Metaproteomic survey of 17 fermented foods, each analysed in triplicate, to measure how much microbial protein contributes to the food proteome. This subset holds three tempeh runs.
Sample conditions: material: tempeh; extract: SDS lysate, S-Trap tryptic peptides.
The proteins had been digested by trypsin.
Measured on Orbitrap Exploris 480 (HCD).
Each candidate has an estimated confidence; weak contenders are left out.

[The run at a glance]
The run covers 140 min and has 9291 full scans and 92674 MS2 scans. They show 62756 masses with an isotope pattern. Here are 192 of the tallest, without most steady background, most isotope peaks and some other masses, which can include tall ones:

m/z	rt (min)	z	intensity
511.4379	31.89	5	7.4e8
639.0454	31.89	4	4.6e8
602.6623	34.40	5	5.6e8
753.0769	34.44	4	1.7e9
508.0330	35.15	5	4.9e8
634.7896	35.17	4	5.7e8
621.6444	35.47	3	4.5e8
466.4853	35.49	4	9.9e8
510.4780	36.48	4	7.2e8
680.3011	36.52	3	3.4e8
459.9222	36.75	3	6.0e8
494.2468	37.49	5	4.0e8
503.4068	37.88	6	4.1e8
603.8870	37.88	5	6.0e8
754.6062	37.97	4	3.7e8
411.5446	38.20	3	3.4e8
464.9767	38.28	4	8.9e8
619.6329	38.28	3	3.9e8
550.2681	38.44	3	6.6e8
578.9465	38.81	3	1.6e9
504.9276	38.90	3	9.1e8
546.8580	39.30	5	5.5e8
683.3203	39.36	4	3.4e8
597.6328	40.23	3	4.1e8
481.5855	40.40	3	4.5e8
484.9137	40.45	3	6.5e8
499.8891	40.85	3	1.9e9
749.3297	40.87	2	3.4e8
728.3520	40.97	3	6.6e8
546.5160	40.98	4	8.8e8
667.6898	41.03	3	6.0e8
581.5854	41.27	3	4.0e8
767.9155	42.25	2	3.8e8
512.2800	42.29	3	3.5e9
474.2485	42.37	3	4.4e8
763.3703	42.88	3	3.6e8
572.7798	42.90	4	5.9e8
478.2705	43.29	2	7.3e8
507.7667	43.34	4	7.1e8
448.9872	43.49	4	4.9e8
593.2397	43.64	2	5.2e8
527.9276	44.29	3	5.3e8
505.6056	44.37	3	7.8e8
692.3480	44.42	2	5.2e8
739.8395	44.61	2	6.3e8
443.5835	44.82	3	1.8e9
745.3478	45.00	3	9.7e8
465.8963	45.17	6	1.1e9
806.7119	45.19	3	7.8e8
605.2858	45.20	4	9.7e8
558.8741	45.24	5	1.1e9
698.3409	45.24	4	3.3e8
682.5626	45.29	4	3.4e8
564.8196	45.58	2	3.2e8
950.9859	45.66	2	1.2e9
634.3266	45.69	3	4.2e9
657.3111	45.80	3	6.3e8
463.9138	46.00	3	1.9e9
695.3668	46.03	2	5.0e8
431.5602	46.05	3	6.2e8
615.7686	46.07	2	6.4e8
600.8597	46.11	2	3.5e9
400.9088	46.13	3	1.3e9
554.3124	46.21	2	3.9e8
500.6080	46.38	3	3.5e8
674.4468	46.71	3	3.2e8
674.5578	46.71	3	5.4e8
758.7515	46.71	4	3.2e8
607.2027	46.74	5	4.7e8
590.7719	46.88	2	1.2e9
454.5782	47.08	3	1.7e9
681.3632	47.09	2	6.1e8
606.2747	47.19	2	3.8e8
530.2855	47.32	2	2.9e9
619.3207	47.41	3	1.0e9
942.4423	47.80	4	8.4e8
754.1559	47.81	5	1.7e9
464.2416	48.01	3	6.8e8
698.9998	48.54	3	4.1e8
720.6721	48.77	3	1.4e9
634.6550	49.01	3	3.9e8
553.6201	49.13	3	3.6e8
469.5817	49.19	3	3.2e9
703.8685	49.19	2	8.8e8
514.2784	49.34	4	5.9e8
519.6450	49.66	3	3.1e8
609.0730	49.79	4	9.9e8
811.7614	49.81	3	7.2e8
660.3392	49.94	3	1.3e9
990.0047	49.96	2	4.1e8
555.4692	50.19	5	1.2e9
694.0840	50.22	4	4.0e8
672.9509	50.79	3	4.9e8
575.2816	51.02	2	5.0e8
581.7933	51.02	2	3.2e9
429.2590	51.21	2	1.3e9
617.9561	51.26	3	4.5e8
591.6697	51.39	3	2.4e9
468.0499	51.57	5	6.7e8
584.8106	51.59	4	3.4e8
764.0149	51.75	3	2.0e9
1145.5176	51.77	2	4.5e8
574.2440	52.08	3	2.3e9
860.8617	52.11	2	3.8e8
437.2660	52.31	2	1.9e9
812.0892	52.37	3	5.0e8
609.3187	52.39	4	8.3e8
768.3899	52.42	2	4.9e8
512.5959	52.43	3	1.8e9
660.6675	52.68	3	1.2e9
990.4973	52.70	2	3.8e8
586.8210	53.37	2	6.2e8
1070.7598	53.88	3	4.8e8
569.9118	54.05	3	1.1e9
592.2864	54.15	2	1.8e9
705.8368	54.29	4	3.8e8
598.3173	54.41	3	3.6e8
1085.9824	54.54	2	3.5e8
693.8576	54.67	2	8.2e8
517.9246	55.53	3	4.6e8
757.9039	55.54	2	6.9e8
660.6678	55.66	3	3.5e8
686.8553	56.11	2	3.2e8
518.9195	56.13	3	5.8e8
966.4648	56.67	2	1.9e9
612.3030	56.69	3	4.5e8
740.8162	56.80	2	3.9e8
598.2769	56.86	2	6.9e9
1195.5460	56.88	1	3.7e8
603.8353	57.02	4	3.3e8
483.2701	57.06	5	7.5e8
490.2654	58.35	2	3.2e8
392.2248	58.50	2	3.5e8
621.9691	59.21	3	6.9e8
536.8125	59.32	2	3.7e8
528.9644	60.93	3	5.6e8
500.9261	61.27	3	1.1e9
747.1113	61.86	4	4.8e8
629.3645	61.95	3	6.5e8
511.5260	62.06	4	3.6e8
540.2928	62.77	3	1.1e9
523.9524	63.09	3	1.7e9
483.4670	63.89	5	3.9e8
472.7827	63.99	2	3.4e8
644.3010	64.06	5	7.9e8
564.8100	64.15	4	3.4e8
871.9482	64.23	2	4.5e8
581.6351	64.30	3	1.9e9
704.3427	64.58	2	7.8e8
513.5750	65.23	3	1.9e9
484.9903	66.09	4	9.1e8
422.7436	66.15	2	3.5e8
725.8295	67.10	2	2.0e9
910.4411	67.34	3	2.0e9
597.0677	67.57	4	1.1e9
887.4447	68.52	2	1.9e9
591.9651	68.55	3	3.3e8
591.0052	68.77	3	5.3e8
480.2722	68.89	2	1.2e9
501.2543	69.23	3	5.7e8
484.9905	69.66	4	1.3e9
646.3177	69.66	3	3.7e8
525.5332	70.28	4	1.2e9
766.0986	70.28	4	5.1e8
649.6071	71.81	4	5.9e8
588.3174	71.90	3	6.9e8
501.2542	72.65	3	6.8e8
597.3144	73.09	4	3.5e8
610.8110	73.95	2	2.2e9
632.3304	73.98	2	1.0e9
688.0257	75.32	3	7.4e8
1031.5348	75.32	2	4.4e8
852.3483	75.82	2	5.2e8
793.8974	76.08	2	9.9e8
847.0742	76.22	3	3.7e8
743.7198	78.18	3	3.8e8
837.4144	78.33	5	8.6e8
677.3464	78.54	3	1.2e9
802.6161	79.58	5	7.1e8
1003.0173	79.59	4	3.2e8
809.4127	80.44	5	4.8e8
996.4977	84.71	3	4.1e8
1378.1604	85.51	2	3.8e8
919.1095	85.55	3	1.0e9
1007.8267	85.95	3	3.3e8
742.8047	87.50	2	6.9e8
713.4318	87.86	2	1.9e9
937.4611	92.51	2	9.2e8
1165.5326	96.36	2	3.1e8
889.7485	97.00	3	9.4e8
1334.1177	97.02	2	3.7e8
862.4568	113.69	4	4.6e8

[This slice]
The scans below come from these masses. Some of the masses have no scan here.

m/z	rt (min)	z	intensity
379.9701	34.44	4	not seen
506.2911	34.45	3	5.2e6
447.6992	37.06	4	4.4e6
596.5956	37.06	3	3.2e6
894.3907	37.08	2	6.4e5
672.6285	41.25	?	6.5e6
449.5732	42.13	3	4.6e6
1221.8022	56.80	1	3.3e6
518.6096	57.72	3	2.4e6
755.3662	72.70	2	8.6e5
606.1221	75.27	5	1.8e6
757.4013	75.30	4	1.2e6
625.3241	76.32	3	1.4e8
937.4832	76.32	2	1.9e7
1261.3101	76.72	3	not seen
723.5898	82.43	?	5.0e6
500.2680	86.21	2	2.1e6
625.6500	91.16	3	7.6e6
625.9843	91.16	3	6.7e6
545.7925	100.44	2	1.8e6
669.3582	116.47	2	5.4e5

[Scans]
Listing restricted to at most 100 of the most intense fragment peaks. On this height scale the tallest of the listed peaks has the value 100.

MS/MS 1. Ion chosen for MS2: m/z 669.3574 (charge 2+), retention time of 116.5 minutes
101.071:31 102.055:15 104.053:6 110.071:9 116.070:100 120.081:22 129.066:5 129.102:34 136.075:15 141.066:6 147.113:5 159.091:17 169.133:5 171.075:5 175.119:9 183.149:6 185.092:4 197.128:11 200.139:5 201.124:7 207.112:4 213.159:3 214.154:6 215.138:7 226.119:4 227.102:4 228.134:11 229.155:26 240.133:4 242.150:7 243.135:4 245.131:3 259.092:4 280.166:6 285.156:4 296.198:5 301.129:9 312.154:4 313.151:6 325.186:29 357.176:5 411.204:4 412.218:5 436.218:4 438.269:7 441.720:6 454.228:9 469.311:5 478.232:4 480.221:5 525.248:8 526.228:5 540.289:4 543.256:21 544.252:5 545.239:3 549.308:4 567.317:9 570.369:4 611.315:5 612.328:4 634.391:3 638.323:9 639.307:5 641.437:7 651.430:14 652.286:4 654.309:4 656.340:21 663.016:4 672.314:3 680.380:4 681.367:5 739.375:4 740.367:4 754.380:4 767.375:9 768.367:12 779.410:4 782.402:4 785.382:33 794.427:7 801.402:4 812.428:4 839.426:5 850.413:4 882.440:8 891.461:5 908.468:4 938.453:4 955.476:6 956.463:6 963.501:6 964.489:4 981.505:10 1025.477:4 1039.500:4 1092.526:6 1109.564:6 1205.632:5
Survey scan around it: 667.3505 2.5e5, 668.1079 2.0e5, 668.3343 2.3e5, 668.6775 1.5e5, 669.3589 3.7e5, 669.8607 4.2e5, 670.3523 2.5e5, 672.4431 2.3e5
Identified fragments: 116.070: y1; 785.382: b6; 101.071: imm Q; 325.186: internal-PVQ; 229.155: y2; 543.256: b4; 656.340: b5; 159.091: imm W; 102.055: a1; 981.505: b8; 454.228: internal-NIEP; 767.375: b6-H2O; 882.440: b7; 525.248: b4-H2O; 438.269: y4-H2O; 215.138: a2; 1109.564: b9; 963.501: b8-H2O; 526.228: b4-NH3; 639.307: b5-NH3; 357.176: internal-NIE; 411.204: b3-H2O; 243.135: b2
Interpretation: EIWNIEPVQLP, secure, 99%

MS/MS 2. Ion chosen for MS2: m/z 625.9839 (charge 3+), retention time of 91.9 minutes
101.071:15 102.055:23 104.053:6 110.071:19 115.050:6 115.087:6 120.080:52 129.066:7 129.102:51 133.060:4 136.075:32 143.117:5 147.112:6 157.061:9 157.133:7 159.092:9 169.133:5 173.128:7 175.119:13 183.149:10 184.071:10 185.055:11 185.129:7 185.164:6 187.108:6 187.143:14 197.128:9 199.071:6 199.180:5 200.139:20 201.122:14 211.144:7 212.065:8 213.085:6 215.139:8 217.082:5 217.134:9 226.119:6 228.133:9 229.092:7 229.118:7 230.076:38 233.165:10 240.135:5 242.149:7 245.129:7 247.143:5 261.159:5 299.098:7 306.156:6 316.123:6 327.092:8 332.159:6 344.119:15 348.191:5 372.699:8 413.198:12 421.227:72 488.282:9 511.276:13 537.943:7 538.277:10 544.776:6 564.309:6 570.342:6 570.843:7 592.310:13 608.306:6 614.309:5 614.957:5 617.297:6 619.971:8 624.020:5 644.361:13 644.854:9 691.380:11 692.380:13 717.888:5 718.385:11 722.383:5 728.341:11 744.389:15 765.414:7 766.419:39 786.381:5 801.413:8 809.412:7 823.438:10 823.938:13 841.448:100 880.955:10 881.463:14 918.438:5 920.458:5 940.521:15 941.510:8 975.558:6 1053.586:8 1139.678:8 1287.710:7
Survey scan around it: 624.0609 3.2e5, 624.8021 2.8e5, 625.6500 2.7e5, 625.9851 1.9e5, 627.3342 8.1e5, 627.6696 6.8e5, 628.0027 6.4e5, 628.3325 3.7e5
Identified fragments: 841.448: y7; 421.227: y7^2; 120.080: imm F; 766.419: y13^2; 102.055: imm E; 940.521: y8; 344.119: b3; 744.389: y6; 101.071: imm Q; 881.463: y15^2 iso1; 592.310: internal-PFSFL; 511.276: y13^3; 644.361: y11^2; 175.119: y1; 823.938: y14^2; 692.380: internal-PFSFLV iso1; 691.380: internal-PFSFLV; 718.385: y12^2 iso1; 823.438: y7-H2O; 880.955: y15^2; 1053.586: y9; 212.065: b2-NH3; 327.092: b3-NH3; 372.699: y6^2; 619.971: parent-NH3^3; 1287.710: y11; 229.092: b2; 332.159: internal-PFS; 316.123: a3; 717.888: y12^2; 348.191: internal-SFL
Interpretation: NNN(+0.98)PFSFLVPPKESQR as its M+1 isotope, favoured, 80%; or N(+0.98)NNPFSFLVPPKESQR as its M+1 isotope, outside chance, 10%

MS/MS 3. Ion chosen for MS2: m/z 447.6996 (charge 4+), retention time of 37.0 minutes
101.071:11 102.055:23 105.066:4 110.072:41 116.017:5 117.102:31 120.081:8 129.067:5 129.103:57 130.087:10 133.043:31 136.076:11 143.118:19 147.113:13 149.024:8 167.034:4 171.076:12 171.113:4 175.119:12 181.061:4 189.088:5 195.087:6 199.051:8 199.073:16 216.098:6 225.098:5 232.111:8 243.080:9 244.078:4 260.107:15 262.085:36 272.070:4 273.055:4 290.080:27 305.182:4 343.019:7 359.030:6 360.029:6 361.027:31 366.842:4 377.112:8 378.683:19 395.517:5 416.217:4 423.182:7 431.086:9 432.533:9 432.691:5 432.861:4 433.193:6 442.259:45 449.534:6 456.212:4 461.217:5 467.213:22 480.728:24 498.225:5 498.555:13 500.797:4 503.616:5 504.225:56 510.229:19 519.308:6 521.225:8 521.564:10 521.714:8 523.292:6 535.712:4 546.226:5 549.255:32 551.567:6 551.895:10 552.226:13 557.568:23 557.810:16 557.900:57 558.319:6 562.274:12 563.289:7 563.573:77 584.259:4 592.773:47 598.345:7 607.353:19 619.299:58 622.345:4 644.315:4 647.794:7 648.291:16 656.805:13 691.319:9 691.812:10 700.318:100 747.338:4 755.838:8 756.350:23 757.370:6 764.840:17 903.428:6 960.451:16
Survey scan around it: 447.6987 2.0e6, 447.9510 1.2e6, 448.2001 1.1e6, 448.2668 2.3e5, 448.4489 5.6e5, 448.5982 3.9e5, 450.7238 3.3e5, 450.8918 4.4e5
Identified fragments: 700.318: y12^2; 563.573: y14^3; 619.299: y5; 592.773: y10^2; 110.072: imm H; 262.085: internal-C(+57.02)E-CO; 549.255: y9^2; 133.043: imm C(cam); 290.080: internal-C(+57.02)E; 480.728: y8^2; 756.350: y6; 102.055: imm E; 467.213: y12^3; 143.118: internal-GL-CO; 510.229: y13^3; 378.683: y6^2; 764.840: y13^2; 960.451: y8; 648.291: y11-NH3^2; 260.107: b2; 656.805: y11^2; 175.119: y1; 562.274: y4; 101.071: imm Q; 691.812: y12-NH3^2; 691.319: y12-H2O^2; 232.111: a2; 377.112: internal-C(+57.02)ES; 755.838: y13-H2O^2; 120.081: imm F; 647.794: y11-H2O^2; 903.428: y7; 216.098: internal-SQ; 195.087: internal-HG; 225.098: y3^2; 395.517: y10^3; 584.259: y10-NH3^2; 171.113: internal-GL; 272.070: internal-C(+57.02)E-H2O
Interpretation: VC(+57.02)ESQSHGFHGLC(+57.02)NR, secure, 99%

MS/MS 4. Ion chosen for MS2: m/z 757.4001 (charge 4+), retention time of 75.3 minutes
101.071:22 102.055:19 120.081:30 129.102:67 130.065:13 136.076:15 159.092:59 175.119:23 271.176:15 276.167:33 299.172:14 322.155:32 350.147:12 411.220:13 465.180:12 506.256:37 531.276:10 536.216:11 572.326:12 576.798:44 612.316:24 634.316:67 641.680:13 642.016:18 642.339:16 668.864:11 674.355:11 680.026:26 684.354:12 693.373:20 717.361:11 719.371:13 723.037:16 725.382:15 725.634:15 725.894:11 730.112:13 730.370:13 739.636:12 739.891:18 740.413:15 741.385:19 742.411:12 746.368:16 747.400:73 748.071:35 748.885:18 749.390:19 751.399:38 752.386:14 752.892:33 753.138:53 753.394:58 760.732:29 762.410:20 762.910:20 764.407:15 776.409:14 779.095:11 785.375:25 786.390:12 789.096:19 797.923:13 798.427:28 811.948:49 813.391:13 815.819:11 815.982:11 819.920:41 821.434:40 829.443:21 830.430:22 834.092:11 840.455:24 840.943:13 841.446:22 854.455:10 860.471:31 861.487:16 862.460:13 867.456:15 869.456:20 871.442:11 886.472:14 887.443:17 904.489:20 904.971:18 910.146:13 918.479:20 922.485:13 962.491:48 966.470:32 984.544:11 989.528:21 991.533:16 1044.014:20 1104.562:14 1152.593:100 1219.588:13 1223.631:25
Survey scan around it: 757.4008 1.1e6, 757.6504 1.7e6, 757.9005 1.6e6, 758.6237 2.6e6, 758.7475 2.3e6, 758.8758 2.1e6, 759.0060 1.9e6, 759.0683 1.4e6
Identified fragments: 747.400: y6; 634.316: y5; 753.394: parent-NH3^4 iso1; 753.138: parent-NH3^4; 811.948: b16^2; 506.256: y4; 748.071: y20^3; 752.892: parent-H2O^4; 276.167: y2; 760.732: b22^3; 798.427: b23^3; 680.026: b20^3; 785.375: b8; 840.455: b17^2; 175.119: y1; 101.071: a2; 989.528: y8; 762.910: b15^2 iso1; 762.410: b15^2; 102.055: imm E; 642.016: b19^3 iso1; 739.891: y27^4 iso1; 723.037: b21^3; 725.634: y26^4 iso1; 725.382: y26^4; 867.456: y23^3; 271.176: a4; 1104.562: y9; 299.172: b4; 752.386: y13^2; 641.680: b19^3; 1219.588: y10; 910.146: y24^3; 730.370: y6-NH3; 739.636: y27^4
Interpretation: AGGLQDKDGGLRELLVGKDDELLQTETR, secure, 99%
Likely co-fragmented peptide: WYDAVSSQLAPSFPGHAQGVR, charge 3, m/z 758.38; its peaks: 465.180: b3; 536.216: b4; 821.434: y8; 1152.593: y11; 1223.631: y12

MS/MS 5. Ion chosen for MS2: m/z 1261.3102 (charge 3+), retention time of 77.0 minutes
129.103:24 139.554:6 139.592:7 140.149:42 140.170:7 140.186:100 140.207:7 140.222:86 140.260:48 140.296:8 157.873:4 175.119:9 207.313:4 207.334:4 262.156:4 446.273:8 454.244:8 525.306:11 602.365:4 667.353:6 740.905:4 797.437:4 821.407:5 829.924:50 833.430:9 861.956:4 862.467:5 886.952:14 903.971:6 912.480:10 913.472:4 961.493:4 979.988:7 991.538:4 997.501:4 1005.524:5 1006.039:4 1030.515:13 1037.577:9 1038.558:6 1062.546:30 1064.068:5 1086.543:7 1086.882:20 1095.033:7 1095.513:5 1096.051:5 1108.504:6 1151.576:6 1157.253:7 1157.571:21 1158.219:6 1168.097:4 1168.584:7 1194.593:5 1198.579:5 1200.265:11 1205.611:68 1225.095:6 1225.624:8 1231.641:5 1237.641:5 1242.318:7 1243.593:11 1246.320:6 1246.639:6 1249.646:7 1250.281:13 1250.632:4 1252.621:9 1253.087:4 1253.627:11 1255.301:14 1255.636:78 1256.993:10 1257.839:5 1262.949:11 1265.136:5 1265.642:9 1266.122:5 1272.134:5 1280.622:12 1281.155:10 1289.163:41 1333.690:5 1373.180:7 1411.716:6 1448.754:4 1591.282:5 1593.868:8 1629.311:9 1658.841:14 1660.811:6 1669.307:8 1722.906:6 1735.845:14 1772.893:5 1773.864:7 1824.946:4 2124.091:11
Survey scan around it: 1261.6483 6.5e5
Identified fragments: 1255.636: parent-NH3^3; 1205.611: y11; 829.924: y15^2; 1289.163: b23^2; 1062.546: b19^2; 886.952: y16^2; 1255.301: parent-H2O^3; 1658.841: y15; 1030.515: y18^2; 525.306: b5; 2124.091: b19; 912.480: b17^2; 1037.577: b9; 1629.311: y29^2; 175.119: y1; 833.430: y8; 1265.642: y23^2 iso1; 1593.868: b15; 454.244: internal-PNNK; 446.273: y4; 1095.033: y19^2; 1373.180: y25^2; 979.988: y17^2; 903.971: b17-NH3^2; 1722.906: b16; 1151.576: y20^2; 667.353: y12^2; 1225.095: b22^2; 1772.893: y16; 1005.524: b18^2; 821.407: y15-NH3^2; 1265.136: y23^2; 1333.690: y12; 602.365: y6; 740.905: b14^2; 797.437: b15^2; 861.956: b16^2; 961.493: y9; 1168.097: b21^2; 262.156: y2
Interpretation: ALKPDNRIESEGGLIETWNPNNKPFQC(+57.02)AGVALSR, secure, 99%

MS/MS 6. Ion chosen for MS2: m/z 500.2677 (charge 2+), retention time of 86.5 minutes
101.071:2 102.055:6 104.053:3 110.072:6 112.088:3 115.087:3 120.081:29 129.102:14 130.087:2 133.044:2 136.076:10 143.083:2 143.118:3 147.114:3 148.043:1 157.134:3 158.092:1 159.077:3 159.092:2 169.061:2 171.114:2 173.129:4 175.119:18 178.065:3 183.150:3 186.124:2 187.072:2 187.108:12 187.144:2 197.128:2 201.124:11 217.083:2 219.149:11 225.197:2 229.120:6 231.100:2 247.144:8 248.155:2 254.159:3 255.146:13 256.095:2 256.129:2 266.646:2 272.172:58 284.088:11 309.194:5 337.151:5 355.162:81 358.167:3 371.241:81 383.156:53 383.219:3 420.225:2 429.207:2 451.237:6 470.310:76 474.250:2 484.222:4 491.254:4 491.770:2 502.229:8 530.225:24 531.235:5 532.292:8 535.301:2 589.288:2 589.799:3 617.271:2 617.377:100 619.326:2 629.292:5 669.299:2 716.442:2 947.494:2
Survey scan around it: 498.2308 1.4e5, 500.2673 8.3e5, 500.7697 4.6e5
Identified fragments: 617.377: y5; 355.162: a4; 371.241: y3; 470.310: y4; 272.172: y2; 383.156: b4; 120.081: imm F; 530.225: b5; 175.119: y1; 255.146: y2-NH3; 284.088: b3; 219.149: internal-VF-CO; 247.144: internal-VF; 502.229: a5; 309.194: y5^2; 629.292: b6; 112.088: imm R-NH3; 169.061: b2; 101.071: imm Q; 197.128: internal-VP; 256.095: a3; 716.442: y6; 158.092: y1-NH3
Interpretation: (-17.03)-QGDVFVVPR, secure, 99%

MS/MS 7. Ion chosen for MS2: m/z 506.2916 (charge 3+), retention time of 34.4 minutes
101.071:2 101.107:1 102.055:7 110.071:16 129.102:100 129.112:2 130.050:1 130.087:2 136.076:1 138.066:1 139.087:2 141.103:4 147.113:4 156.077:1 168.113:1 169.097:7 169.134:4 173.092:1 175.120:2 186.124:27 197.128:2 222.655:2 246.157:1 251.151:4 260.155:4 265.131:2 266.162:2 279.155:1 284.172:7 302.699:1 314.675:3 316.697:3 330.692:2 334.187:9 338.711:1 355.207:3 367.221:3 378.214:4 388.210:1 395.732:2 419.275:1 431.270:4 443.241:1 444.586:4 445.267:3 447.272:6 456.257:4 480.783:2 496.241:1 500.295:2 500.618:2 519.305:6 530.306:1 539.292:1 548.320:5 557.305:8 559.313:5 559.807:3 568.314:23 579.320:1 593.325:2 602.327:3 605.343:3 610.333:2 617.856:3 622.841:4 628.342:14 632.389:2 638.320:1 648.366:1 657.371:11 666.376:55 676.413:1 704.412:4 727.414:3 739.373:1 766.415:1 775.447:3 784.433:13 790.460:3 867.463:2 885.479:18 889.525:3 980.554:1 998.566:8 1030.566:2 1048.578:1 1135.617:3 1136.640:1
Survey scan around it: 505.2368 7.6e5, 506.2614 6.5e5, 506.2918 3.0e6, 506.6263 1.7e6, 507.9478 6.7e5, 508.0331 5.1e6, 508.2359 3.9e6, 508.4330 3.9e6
Identified fragments: 129.102: y1-H2O; 666.376: y13^2; 186.124: b2; 568.314: y11^2; 885.479: y9; 110.071: imm H; 628.342: y6; 784.433: y8; 657.371: y13-H2O^2; 334.187: internal-PVH; 557.305: y5; 998.566: y10; 169.097: b2-NH3; 284.172: y2; 519.305: b5; 447.272: internal-PVHL; 559.313: y11-H2O^2; 548.320: internal-PVHLT; 444.586: y13^3; 147.113: y1; 456.257: y4; 260.155: b5^2; 251.151: b5-H2O^2; 169.134: internal-PV-CO; 445.267: b9^2; 314.675: y6^2; 559.807: y11-NH3^2; 367.221: b7^2; 605.343: internal-PVHLTG; 355.207: y3; 790.460: b8; 316.697: b6^2; 617.856: y12^2; 1135.617: y11; 889.525: b9; 727.414: y7; 395.732: b8^2; 867.463: y9-H2O; 266.162: y2-H2O; 610.333: y6-H2O; 480.783: b10^2; 130.087: y1-NH3; 197.128: internal-PV; 500.618: parent-NH3^3; 632.389: b6; 168.113: b2-H2O; 766.415: y8-H2O; 443.241: y9^2; 539.292: y5-H2O; 173.092: internal-AT; 980.554: y10-H2O; 279.155: y5^2; 101.107: imm K
Interpretation: GKPVHLTGVATTAHK, secure, 99%

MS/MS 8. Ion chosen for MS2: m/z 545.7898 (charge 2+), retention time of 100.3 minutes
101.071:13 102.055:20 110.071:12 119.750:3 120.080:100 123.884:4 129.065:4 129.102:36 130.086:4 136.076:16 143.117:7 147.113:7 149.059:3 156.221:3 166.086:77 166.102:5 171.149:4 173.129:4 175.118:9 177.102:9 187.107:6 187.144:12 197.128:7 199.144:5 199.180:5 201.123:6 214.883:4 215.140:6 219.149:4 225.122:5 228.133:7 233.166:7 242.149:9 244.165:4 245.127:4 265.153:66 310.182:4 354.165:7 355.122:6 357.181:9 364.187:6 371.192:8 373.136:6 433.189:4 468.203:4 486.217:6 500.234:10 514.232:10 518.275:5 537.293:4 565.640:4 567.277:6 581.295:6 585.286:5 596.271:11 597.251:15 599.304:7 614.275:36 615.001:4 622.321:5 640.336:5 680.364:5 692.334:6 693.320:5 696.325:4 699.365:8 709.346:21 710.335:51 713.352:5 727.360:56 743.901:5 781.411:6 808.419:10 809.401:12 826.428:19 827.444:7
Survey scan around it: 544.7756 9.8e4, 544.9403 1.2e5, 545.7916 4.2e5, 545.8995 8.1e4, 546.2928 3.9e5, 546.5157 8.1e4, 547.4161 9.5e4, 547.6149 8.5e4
Identified fragments: 120.080: imm F; 166.086: y1; 265.153: y2; 727.360: b6; 710.335: b6-NH3; 614.275: b5; 709.346: b6-H2O; 102.055: imm E; 826.428: b7; 597.251: b5-NH3; 101.071: a1; 809.401: b7-NH3; 596.271: b5-H2O; 500.234: b4; 808.419: b7-H2O; 242.149: b2; 699.365: a6; 371.192: b3; 354.165: b3-NH3; 228.133: internal-NL; 486.217: internal-LEEN; 355.122: internal-EEN-H2O; 373.136: internal-EEN; 199.144: internal-VV; 225.122: b2-NH3; 171.149: internal-VV-CO
Interpretation: QLEENLVVF, secure, 99%

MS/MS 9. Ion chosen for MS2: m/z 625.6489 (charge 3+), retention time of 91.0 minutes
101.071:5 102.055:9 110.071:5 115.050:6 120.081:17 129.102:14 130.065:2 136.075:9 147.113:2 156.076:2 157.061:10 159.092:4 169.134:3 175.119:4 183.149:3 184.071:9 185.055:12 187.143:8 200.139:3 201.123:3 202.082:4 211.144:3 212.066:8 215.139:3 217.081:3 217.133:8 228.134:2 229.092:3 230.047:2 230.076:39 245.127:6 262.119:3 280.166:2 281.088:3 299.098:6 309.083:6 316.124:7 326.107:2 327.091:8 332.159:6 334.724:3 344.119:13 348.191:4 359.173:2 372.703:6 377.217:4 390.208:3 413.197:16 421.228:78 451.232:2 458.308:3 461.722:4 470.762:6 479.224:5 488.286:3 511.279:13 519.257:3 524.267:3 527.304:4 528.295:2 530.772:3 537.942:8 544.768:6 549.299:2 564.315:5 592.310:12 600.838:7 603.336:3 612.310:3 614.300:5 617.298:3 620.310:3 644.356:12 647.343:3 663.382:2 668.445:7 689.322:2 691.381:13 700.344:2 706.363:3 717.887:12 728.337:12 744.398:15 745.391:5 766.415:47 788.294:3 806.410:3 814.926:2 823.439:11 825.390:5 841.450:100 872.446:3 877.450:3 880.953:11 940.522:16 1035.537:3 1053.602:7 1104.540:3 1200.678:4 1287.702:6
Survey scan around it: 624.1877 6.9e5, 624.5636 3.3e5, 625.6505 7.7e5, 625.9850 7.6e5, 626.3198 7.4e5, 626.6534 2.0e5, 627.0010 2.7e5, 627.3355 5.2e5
Identified fragments: 841.450: y7; 421.228: y7^2; 766.415: y13^2; 230.076: b2; 120.081: imm F; 940.522: y8; 744.398: y6; 344.119: b3; 511.279: y13^3; 691.381: internal-PFSFLV; 592.310: internal-PFSFL; 717.887: y12^2; 644.356: y11^2; 880.953: y15^2; 823.439: y14^2; 102.055: imm E; 327.091: b3-NH3; 217.133: internal-PF-CO; 212.066: b2-H2O; 1053.602: y9; 600.838: y10^2; 316.124: a3; 372.703: y6^2; 332.159: internal-PFS; 245.127: internal-PF; 1287.702: y11; 470.762: y8^2; 101.071: imm Q; 527.304: y9^2; 202.082: a2; 1200.678: y10; 175.119: y1; 348.191: internal-SFL; 217.081: internal-ES; 647.343: y5; 519.257: y4; 390.208: y3; 814.926: y14-NH3^2; 359.173: internal-NPF; 326.107: b3-H2O
Interpretation: NN(+0.98)NPFSFLVPPKESQR, uncertain, 60%; or NNN(+0.98)PFSFLVPPKESQR, outside chance, 25%; or N(+0.98)NNPFSFLVPPKESQR, outside chance, 10%
The peaks do not settle the modification site.

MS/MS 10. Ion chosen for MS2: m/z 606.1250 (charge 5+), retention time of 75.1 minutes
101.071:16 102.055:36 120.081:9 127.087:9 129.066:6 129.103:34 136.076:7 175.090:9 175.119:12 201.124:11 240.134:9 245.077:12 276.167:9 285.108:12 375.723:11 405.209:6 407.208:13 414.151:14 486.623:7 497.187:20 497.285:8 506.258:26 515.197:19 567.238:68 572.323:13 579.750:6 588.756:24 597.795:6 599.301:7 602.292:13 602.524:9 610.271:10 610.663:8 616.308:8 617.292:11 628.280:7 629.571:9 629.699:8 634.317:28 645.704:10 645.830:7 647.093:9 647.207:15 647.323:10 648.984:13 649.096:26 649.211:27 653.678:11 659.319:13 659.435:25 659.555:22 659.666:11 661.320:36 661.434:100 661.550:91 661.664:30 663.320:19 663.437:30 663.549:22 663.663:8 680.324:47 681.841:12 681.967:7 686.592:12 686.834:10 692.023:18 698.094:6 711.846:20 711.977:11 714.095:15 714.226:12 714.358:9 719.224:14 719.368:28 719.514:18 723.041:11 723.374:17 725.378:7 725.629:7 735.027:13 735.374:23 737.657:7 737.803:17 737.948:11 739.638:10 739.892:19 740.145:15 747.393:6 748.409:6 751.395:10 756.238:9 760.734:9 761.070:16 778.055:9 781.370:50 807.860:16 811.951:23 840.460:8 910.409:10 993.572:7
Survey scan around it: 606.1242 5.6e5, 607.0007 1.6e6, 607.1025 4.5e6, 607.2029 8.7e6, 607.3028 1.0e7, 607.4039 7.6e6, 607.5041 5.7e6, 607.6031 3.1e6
The same neutral mass as scan 4, in a different charge state and at about the same time. Shared peaks include that scan's b17^2, b21^3, b22^3, y1, y2, y4, y5 and y6.
Identified fragments: 102.055: imm E; 634.317: y5; 506.258: y4; 811.951: b16^2; 723.374: b21^3 iso1; 101.071: a2; 761.070: b22^3 iso1; 175.119: y1; 617.292: y5-NH3; 723.041: b21^3; 760.734: b22^3; 276.167: y2; 602.524: parent-H2O^5; 840.460: b17^2; 616.308: y5-H2O; 747.393: y6; 129.066: b2; 405.209: y3
Interpretation: AGGLQDKDGGLRELLVGKDDELLQTETR, probable, 90%

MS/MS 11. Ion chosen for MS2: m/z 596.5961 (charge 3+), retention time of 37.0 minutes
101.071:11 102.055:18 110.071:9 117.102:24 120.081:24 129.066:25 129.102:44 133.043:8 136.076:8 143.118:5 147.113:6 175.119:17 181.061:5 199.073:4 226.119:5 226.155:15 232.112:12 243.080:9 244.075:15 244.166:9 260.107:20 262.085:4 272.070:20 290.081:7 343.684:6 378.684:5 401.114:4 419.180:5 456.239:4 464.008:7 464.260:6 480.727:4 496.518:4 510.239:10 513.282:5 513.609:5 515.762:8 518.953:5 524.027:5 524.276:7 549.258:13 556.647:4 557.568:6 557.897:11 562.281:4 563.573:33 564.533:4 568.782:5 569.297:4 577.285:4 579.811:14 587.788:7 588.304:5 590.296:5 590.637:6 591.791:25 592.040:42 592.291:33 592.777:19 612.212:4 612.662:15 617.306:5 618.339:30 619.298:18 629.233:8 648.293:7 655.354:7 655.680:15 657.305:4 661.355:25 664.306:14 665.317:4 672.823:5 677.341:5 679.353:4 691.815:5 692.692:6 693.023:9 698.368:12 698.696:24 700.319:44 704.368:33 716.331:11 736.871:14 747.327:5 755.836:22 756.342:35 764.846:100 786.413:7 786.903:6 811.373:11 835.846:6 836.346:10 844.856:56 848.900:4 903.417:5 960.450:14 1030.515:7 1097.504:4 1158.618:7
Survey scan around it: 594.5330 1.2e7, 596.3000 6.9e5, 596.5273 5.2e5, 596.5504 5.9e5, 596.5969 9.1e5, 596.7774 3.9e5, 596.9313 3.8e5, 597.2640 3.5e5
Same neutral mass as scan 3, in a different charge state and at about the same time. Shared peaks include scan 3's y7, y8, y8^2, y9^2, y10^2, y12^2, y13^2 and y14^3.
Identified fragments: 764.846: y13^2; 844.856: y14^2; 700.319: y12^2; 756.342: y13-H2O^2 iso1; 563.573: y14^3; 120.081: imm F; 755.836: y13-H2O^2; 260.107: b2; 592.777: y10^2; 102.055: imm E; 619.298: y5; 175.119: y1; 960.450: y8; 549.258: y9^2; 232.112: a2; 101.071: imm Q; 836.346: y14-NH3^2; 110.071: imm H; 133.043: imm C(cam); 648.293: y11-NH3^2; 835.846: y14-H2O^2; 903.417: y7; 691.815: y12-NH3^2; 378.684: y6^2; 480.727: y8^2; 1097.504: y9; 562.281: y4
Interpretation: VC(+57.02)ESQSHGFHGLC(+57.02)NR, secure, 99%

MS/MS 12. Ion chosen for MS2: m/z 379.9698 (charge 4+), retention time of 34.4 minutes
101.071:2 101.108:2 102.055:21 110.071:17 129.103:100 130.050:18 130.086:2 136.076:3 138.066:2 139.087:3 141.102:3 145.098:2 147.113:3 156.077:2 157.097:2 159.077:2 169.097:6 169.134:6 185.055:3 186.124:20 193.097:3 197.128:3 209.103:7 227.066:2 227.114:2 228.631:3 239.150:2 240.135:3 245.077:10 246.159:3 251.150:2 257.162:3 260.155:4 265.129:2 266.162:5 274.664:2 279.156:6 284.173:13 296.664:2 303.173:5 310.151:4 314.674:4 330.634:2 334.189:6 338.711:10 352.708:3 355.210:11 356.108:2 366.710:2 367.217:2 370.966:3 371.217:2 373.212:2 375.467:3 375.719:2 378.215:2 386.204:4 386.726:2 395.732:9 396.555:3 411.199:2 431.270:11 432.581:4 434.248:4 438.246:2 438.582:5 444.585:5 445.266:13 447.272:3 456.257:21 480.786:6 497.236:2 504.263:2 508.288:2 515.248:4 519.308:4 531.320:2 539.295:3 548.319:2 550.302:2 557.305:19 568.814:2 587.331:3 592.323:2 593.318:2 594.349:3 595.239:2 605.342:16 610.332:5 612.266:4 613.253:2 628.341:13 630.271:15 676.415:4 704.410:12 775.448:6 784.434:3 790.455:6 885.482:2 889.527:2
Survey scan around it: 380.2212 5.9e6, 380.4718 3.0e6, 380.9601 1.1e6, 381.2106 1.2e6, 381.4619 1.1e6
Same neutral mass as scan 7, at another charge and at about the same time. Recurring here: scan 7's y4, y5, y5^2, y6, y6^2, y8, y9 and y13^3.
Identified fragments: 129.103: y1-H2O; 456.257: y4; 186.124: b2; 557.305: y5; 110.071: imm H; 605.342: internal-PVHLTG; 445.266: b9^2; 628.341: y6; 284.173: y2; 355.210: y3; 395.732: b8^2; 279.156: y5^2; 480.786: b10^2; 790.455: b8; 169.097: b2-NH3; 334.189: internal-PVH; 266.162: y2-H2O; 444.585: y13^3; 610.332: y6-H2O; 314.674: y6^2; 310.151: internal-TAH; 519.308: b5; 260.155: b5^2; 447.272: internal-PVHL; 228.631: y4^2; 147.113: y1; 539.295: y5-H2O; 784.434: y8; 375.467: parent-H2O^4; 130.086: y1-NH3; 548.319: internal-PVHLT; 889.527: b9; 411.199: internal-TTAH; 438.246: y4-H2O; 251.150: b5-H2O^2; 101.108: imm K; 386.726: b8-H2O^2; 375.719: parent-H2O^4 iso1; 885.482: y9; 367.217: b7^2
Interpretation: GKPVHLTGVATTAHK, secure, 99%

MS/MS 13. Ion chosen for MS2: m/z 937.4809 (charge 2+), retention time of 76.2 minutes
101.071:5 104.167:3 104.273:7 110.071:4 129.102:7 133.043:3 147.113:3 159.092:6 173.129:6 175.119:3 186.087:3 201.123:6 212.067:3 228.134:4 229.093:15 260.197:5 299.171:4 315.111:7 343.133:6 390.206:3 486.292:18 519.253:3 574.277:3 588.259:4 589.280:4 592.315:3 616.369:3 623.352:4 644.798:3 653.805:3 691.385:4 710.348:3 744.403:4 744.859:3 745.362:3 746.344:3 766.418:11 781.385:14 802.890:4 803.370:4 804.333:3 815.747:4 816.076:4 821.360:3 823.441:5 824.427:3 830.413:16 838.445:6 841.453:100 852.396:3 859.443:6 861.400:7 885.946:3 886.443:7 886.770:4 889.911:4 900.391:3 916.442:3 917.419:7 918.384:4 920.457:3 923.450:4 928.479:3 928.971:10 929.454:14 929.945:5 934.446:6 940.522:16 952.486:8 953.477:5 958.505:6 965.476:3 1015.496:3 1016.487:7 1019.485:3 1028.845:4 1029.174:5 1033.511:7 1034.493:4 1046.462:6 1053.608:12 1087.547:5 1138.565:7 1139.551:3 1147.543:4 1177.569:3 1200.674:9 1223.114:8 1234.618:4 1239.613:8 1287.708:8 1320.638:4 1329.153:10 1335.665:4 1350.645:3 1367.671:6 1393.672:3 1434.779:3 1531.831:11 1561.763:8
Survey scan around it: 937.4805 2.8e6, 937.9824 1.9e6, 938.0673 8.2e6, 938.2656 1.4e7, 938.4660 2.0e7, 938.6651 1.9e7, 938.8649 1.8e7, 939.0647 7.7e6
Identified fragments: 841.453: y7; 940.522: y8; 229.093: b2; 1053.608: y9; 766.418: y13^2; 1531.831: y13; 928.971: parent-NH3^2; 1200.674: y10; 1287.708: y11; 1016.487: b9-NH3; 1033.511: b9; 917.419: b8-NH3; 934.446: b8; 343.133: b3; 823.441: y14^2; 101.071: imm Q; 691.385: internal-PFSFLV; 744.403: y6; 821.360: b7; 175.119: y1; 804.333: b7-NH3; 824.427: y7-NH3; 1434.779: y12; 212.067: b2-NH3; 592.315: internal-PFSFL; 519.253: y4; 390.206: y3; 928.479: parent-H2O^2; 1015.496: b9-H2O
Interpretation: NNNPFSFLVPPKESQR, secure, 99%

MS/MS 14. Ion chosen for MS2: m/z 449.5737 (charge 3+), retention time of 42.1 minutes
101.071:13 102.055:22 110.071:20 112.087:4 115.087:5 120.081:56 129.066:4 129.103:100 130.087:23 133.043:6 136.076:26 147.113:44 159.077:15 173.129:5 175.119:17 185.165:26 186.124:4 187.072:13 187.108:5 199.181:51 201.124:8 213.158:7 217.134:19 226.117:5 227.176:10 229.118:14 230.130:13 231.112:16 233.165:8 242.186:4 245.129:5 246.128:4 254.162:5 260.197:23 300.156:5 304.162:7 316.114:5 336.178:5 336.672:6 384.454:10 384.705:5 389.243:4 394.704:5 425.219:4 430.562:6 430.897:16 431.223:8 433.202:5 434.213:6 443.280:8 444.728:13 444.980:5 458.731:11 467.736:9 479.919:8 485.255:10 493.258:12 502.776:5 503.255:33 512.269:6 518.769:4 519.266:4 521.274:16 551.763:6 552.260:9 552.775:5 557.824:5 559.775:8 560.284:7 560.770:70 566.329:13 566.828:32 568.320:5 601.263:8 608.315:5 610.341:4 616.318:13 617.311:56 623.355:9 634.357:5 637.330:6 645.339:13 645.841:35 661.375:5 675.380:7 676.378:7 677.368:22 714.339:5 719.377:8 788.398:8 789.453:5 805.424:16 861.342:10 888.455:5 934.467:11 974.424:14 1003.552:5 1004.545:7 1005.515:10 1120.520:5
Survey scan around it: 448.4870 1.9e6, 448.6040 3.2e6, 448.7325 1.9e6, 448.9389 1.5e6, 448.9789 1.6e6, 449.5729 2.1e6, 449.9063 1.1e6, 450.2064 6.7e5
Identified fragments: 129.103: y1-H2O; 560.770: y9^2; 617.311: y10^2; 199.181: a2; 147.113: y1; 503.255: y8^2; 130.087: y1-NH3; 260.197: y2; 102.055: imm E; 677.368: y5; 805.424: y6; 101.071: imm Q; 934.467: y7; 458.731: y7-H2O^2; 227.176: b2; 552.260: y9-NH3^2; 467.736: y7^2; 788.398: y6-NH3; 133.043: imm C(cam); 551.763: y9-H2O^2; 316.114: internal-DAE; 394.704: y6-NH3^2; 300.156: internal-LDA; 242.186: y2-H2O; 389.243: y3
Interpretation: ILDAEQC(+57.02)KELK, secure, 99%

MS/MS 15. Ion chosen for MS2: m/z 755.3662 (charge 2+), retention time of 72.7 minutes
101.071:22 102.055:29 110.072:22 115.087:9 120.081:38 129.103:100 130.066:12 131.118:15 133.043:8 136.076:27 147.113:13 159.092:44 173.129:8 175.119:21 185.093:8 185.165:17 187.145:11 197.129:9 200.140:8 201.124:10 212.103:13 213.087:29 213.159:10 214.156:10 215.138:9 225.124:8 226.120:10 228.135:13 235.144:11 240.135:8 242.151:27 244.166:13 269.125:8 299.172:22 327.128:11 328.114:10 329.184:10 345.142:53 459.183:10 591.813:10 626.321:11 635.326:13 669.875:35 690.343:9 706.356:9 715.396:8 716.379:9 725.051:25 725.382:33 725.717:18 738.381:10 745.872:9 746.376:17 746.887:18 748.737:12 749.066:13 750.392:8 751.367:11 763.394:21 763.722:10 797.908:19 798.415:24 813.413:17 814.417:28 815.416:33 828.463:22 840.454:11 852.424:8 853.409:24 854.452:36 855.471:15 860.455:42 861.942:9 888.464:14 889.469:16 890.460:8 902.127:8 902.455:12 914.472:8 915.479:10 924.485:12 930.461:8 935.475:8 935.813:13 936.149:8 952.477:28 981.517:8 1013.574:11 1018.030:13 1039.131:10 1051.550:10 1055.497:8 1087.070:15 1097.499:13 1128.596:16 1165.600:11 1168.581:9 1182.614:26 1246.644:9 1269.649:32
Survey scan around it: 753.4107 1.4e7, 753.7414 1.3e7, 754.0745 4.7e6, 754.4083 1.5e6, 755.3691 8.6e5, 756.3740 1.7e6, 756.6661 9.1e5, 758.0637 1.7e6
Identified fragments: 345.142: y3; 952.477: b9; 136.076: imm Y; 853.409: b8; 924.485: a9; 327.128: y3-H2O; 1165.600: b11; 459.183: y4; 1051.550: b10; 328.114: y3-NH3; 690.343: b7; 197.129: b2
Interpretation: VPAGTTYYVVNPDN, probable, 85%

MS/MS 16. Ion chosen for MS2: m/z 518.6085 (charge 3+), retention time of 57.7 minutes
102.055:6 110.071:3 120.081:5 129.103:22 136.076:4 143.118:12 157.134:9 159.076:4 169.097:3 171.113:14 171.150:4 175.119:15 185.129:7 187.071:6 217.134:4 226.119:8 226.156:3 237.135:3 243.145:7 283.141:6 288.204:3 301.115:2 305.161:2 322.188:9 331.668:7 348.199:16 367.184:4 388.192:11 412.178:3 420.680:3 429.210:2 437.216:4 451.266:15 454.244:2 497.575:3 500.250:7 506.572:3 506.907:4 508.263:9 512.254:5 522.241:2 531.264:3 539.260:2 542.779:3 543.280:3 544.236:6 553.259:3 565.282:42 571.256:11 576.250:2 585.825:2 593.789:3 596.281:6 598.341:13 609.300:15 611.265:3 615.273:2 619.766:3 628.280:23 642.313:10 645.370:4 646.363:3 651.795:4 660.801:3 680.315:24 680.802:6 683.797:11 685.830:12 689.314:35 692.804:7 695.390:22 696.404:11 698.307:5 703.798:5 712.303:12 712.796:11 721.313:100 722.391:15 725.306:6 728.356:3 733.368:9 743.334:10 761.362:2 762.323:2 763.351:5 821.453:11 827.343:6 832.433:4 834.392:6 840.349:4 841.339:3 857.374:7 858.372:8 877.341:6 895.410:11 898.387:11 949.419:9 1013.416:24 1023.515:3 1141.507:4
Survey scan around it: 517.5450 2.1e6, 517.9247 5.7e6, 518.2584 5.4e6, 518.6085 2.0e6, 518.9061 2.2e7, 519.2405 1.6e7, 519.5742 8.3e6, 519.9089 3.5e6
Identified fragments: 722.391: y6; 609.300: y5; 821.453: y7; 322.188: y2; 733.368: b7; 331.668: b6^2; 283.141: b5^2; 102.055: imm E; 120.081: imm F; 437.216: b4; 832.433: b8; 367.184: b7^2; 237.135: b2; 110.071: imm H; 305.161: y2-NH3
Interpretation: HVEAQPAVITADRF, secure, 99%
Likely co-fragmented peptide: VREDENNPFYLR, charge 3, m/z 517.92; its peaks: 175.119: y1; 288.204: y2; 451.266: y3; 500.250: b4; 598.341: y4; 695.390: y5; 743.334: b6; 857.374: b7

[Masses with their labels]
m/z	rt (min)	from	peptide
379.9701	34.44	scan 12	GKPVHLTGVATTAHK
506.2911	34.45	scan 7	GKPVHLTGVATTAHK
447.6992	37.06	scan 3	VC(+57.02)ESQSHGFHGLC(+57.02)NR
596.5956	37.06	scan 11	VC(+57.02)ESQSHGFHGLC(+57.02)NR
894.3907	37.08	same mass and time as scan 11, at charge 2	VC(+57.02)ESQSHGFHGLC(+57.02)NR
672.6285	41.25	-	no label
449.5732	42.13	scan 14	ILDAEQC(+57.02)KELK
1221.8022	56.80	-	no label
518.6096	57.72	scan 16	HVEAQPAVITADRF
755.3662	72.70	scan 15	VPAGTTYYVVNPDN
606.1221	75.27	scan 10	AGGLQDKDGGLRELLVGKDDELLQTETR
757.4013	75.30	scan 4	AGGLQDKDGGLRELLVGKDDELLQTETR
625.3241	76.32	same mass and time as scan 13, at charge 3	NNNPFSFLVPPKESQR
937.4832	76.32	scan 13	NNNPFSFLVPPKESQR
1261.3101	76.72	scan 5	ALKPDNRIESEGGLIETWNPNNKPFQC(+57.02)AGVALSR
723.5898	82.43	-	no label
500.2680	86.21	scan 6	(-17.03)-QGDVFVVPR
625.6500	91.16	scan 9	NN(+0.98)NPFSFLVPPKESQR (site uncertain)
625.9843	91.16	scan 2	NNN(+0.98)PFSFLVPPKESQR as its M+1 isotope (uncertain)
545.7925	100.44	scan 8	QLEENLVVF
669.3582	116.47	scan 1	EIWNIEPVQLP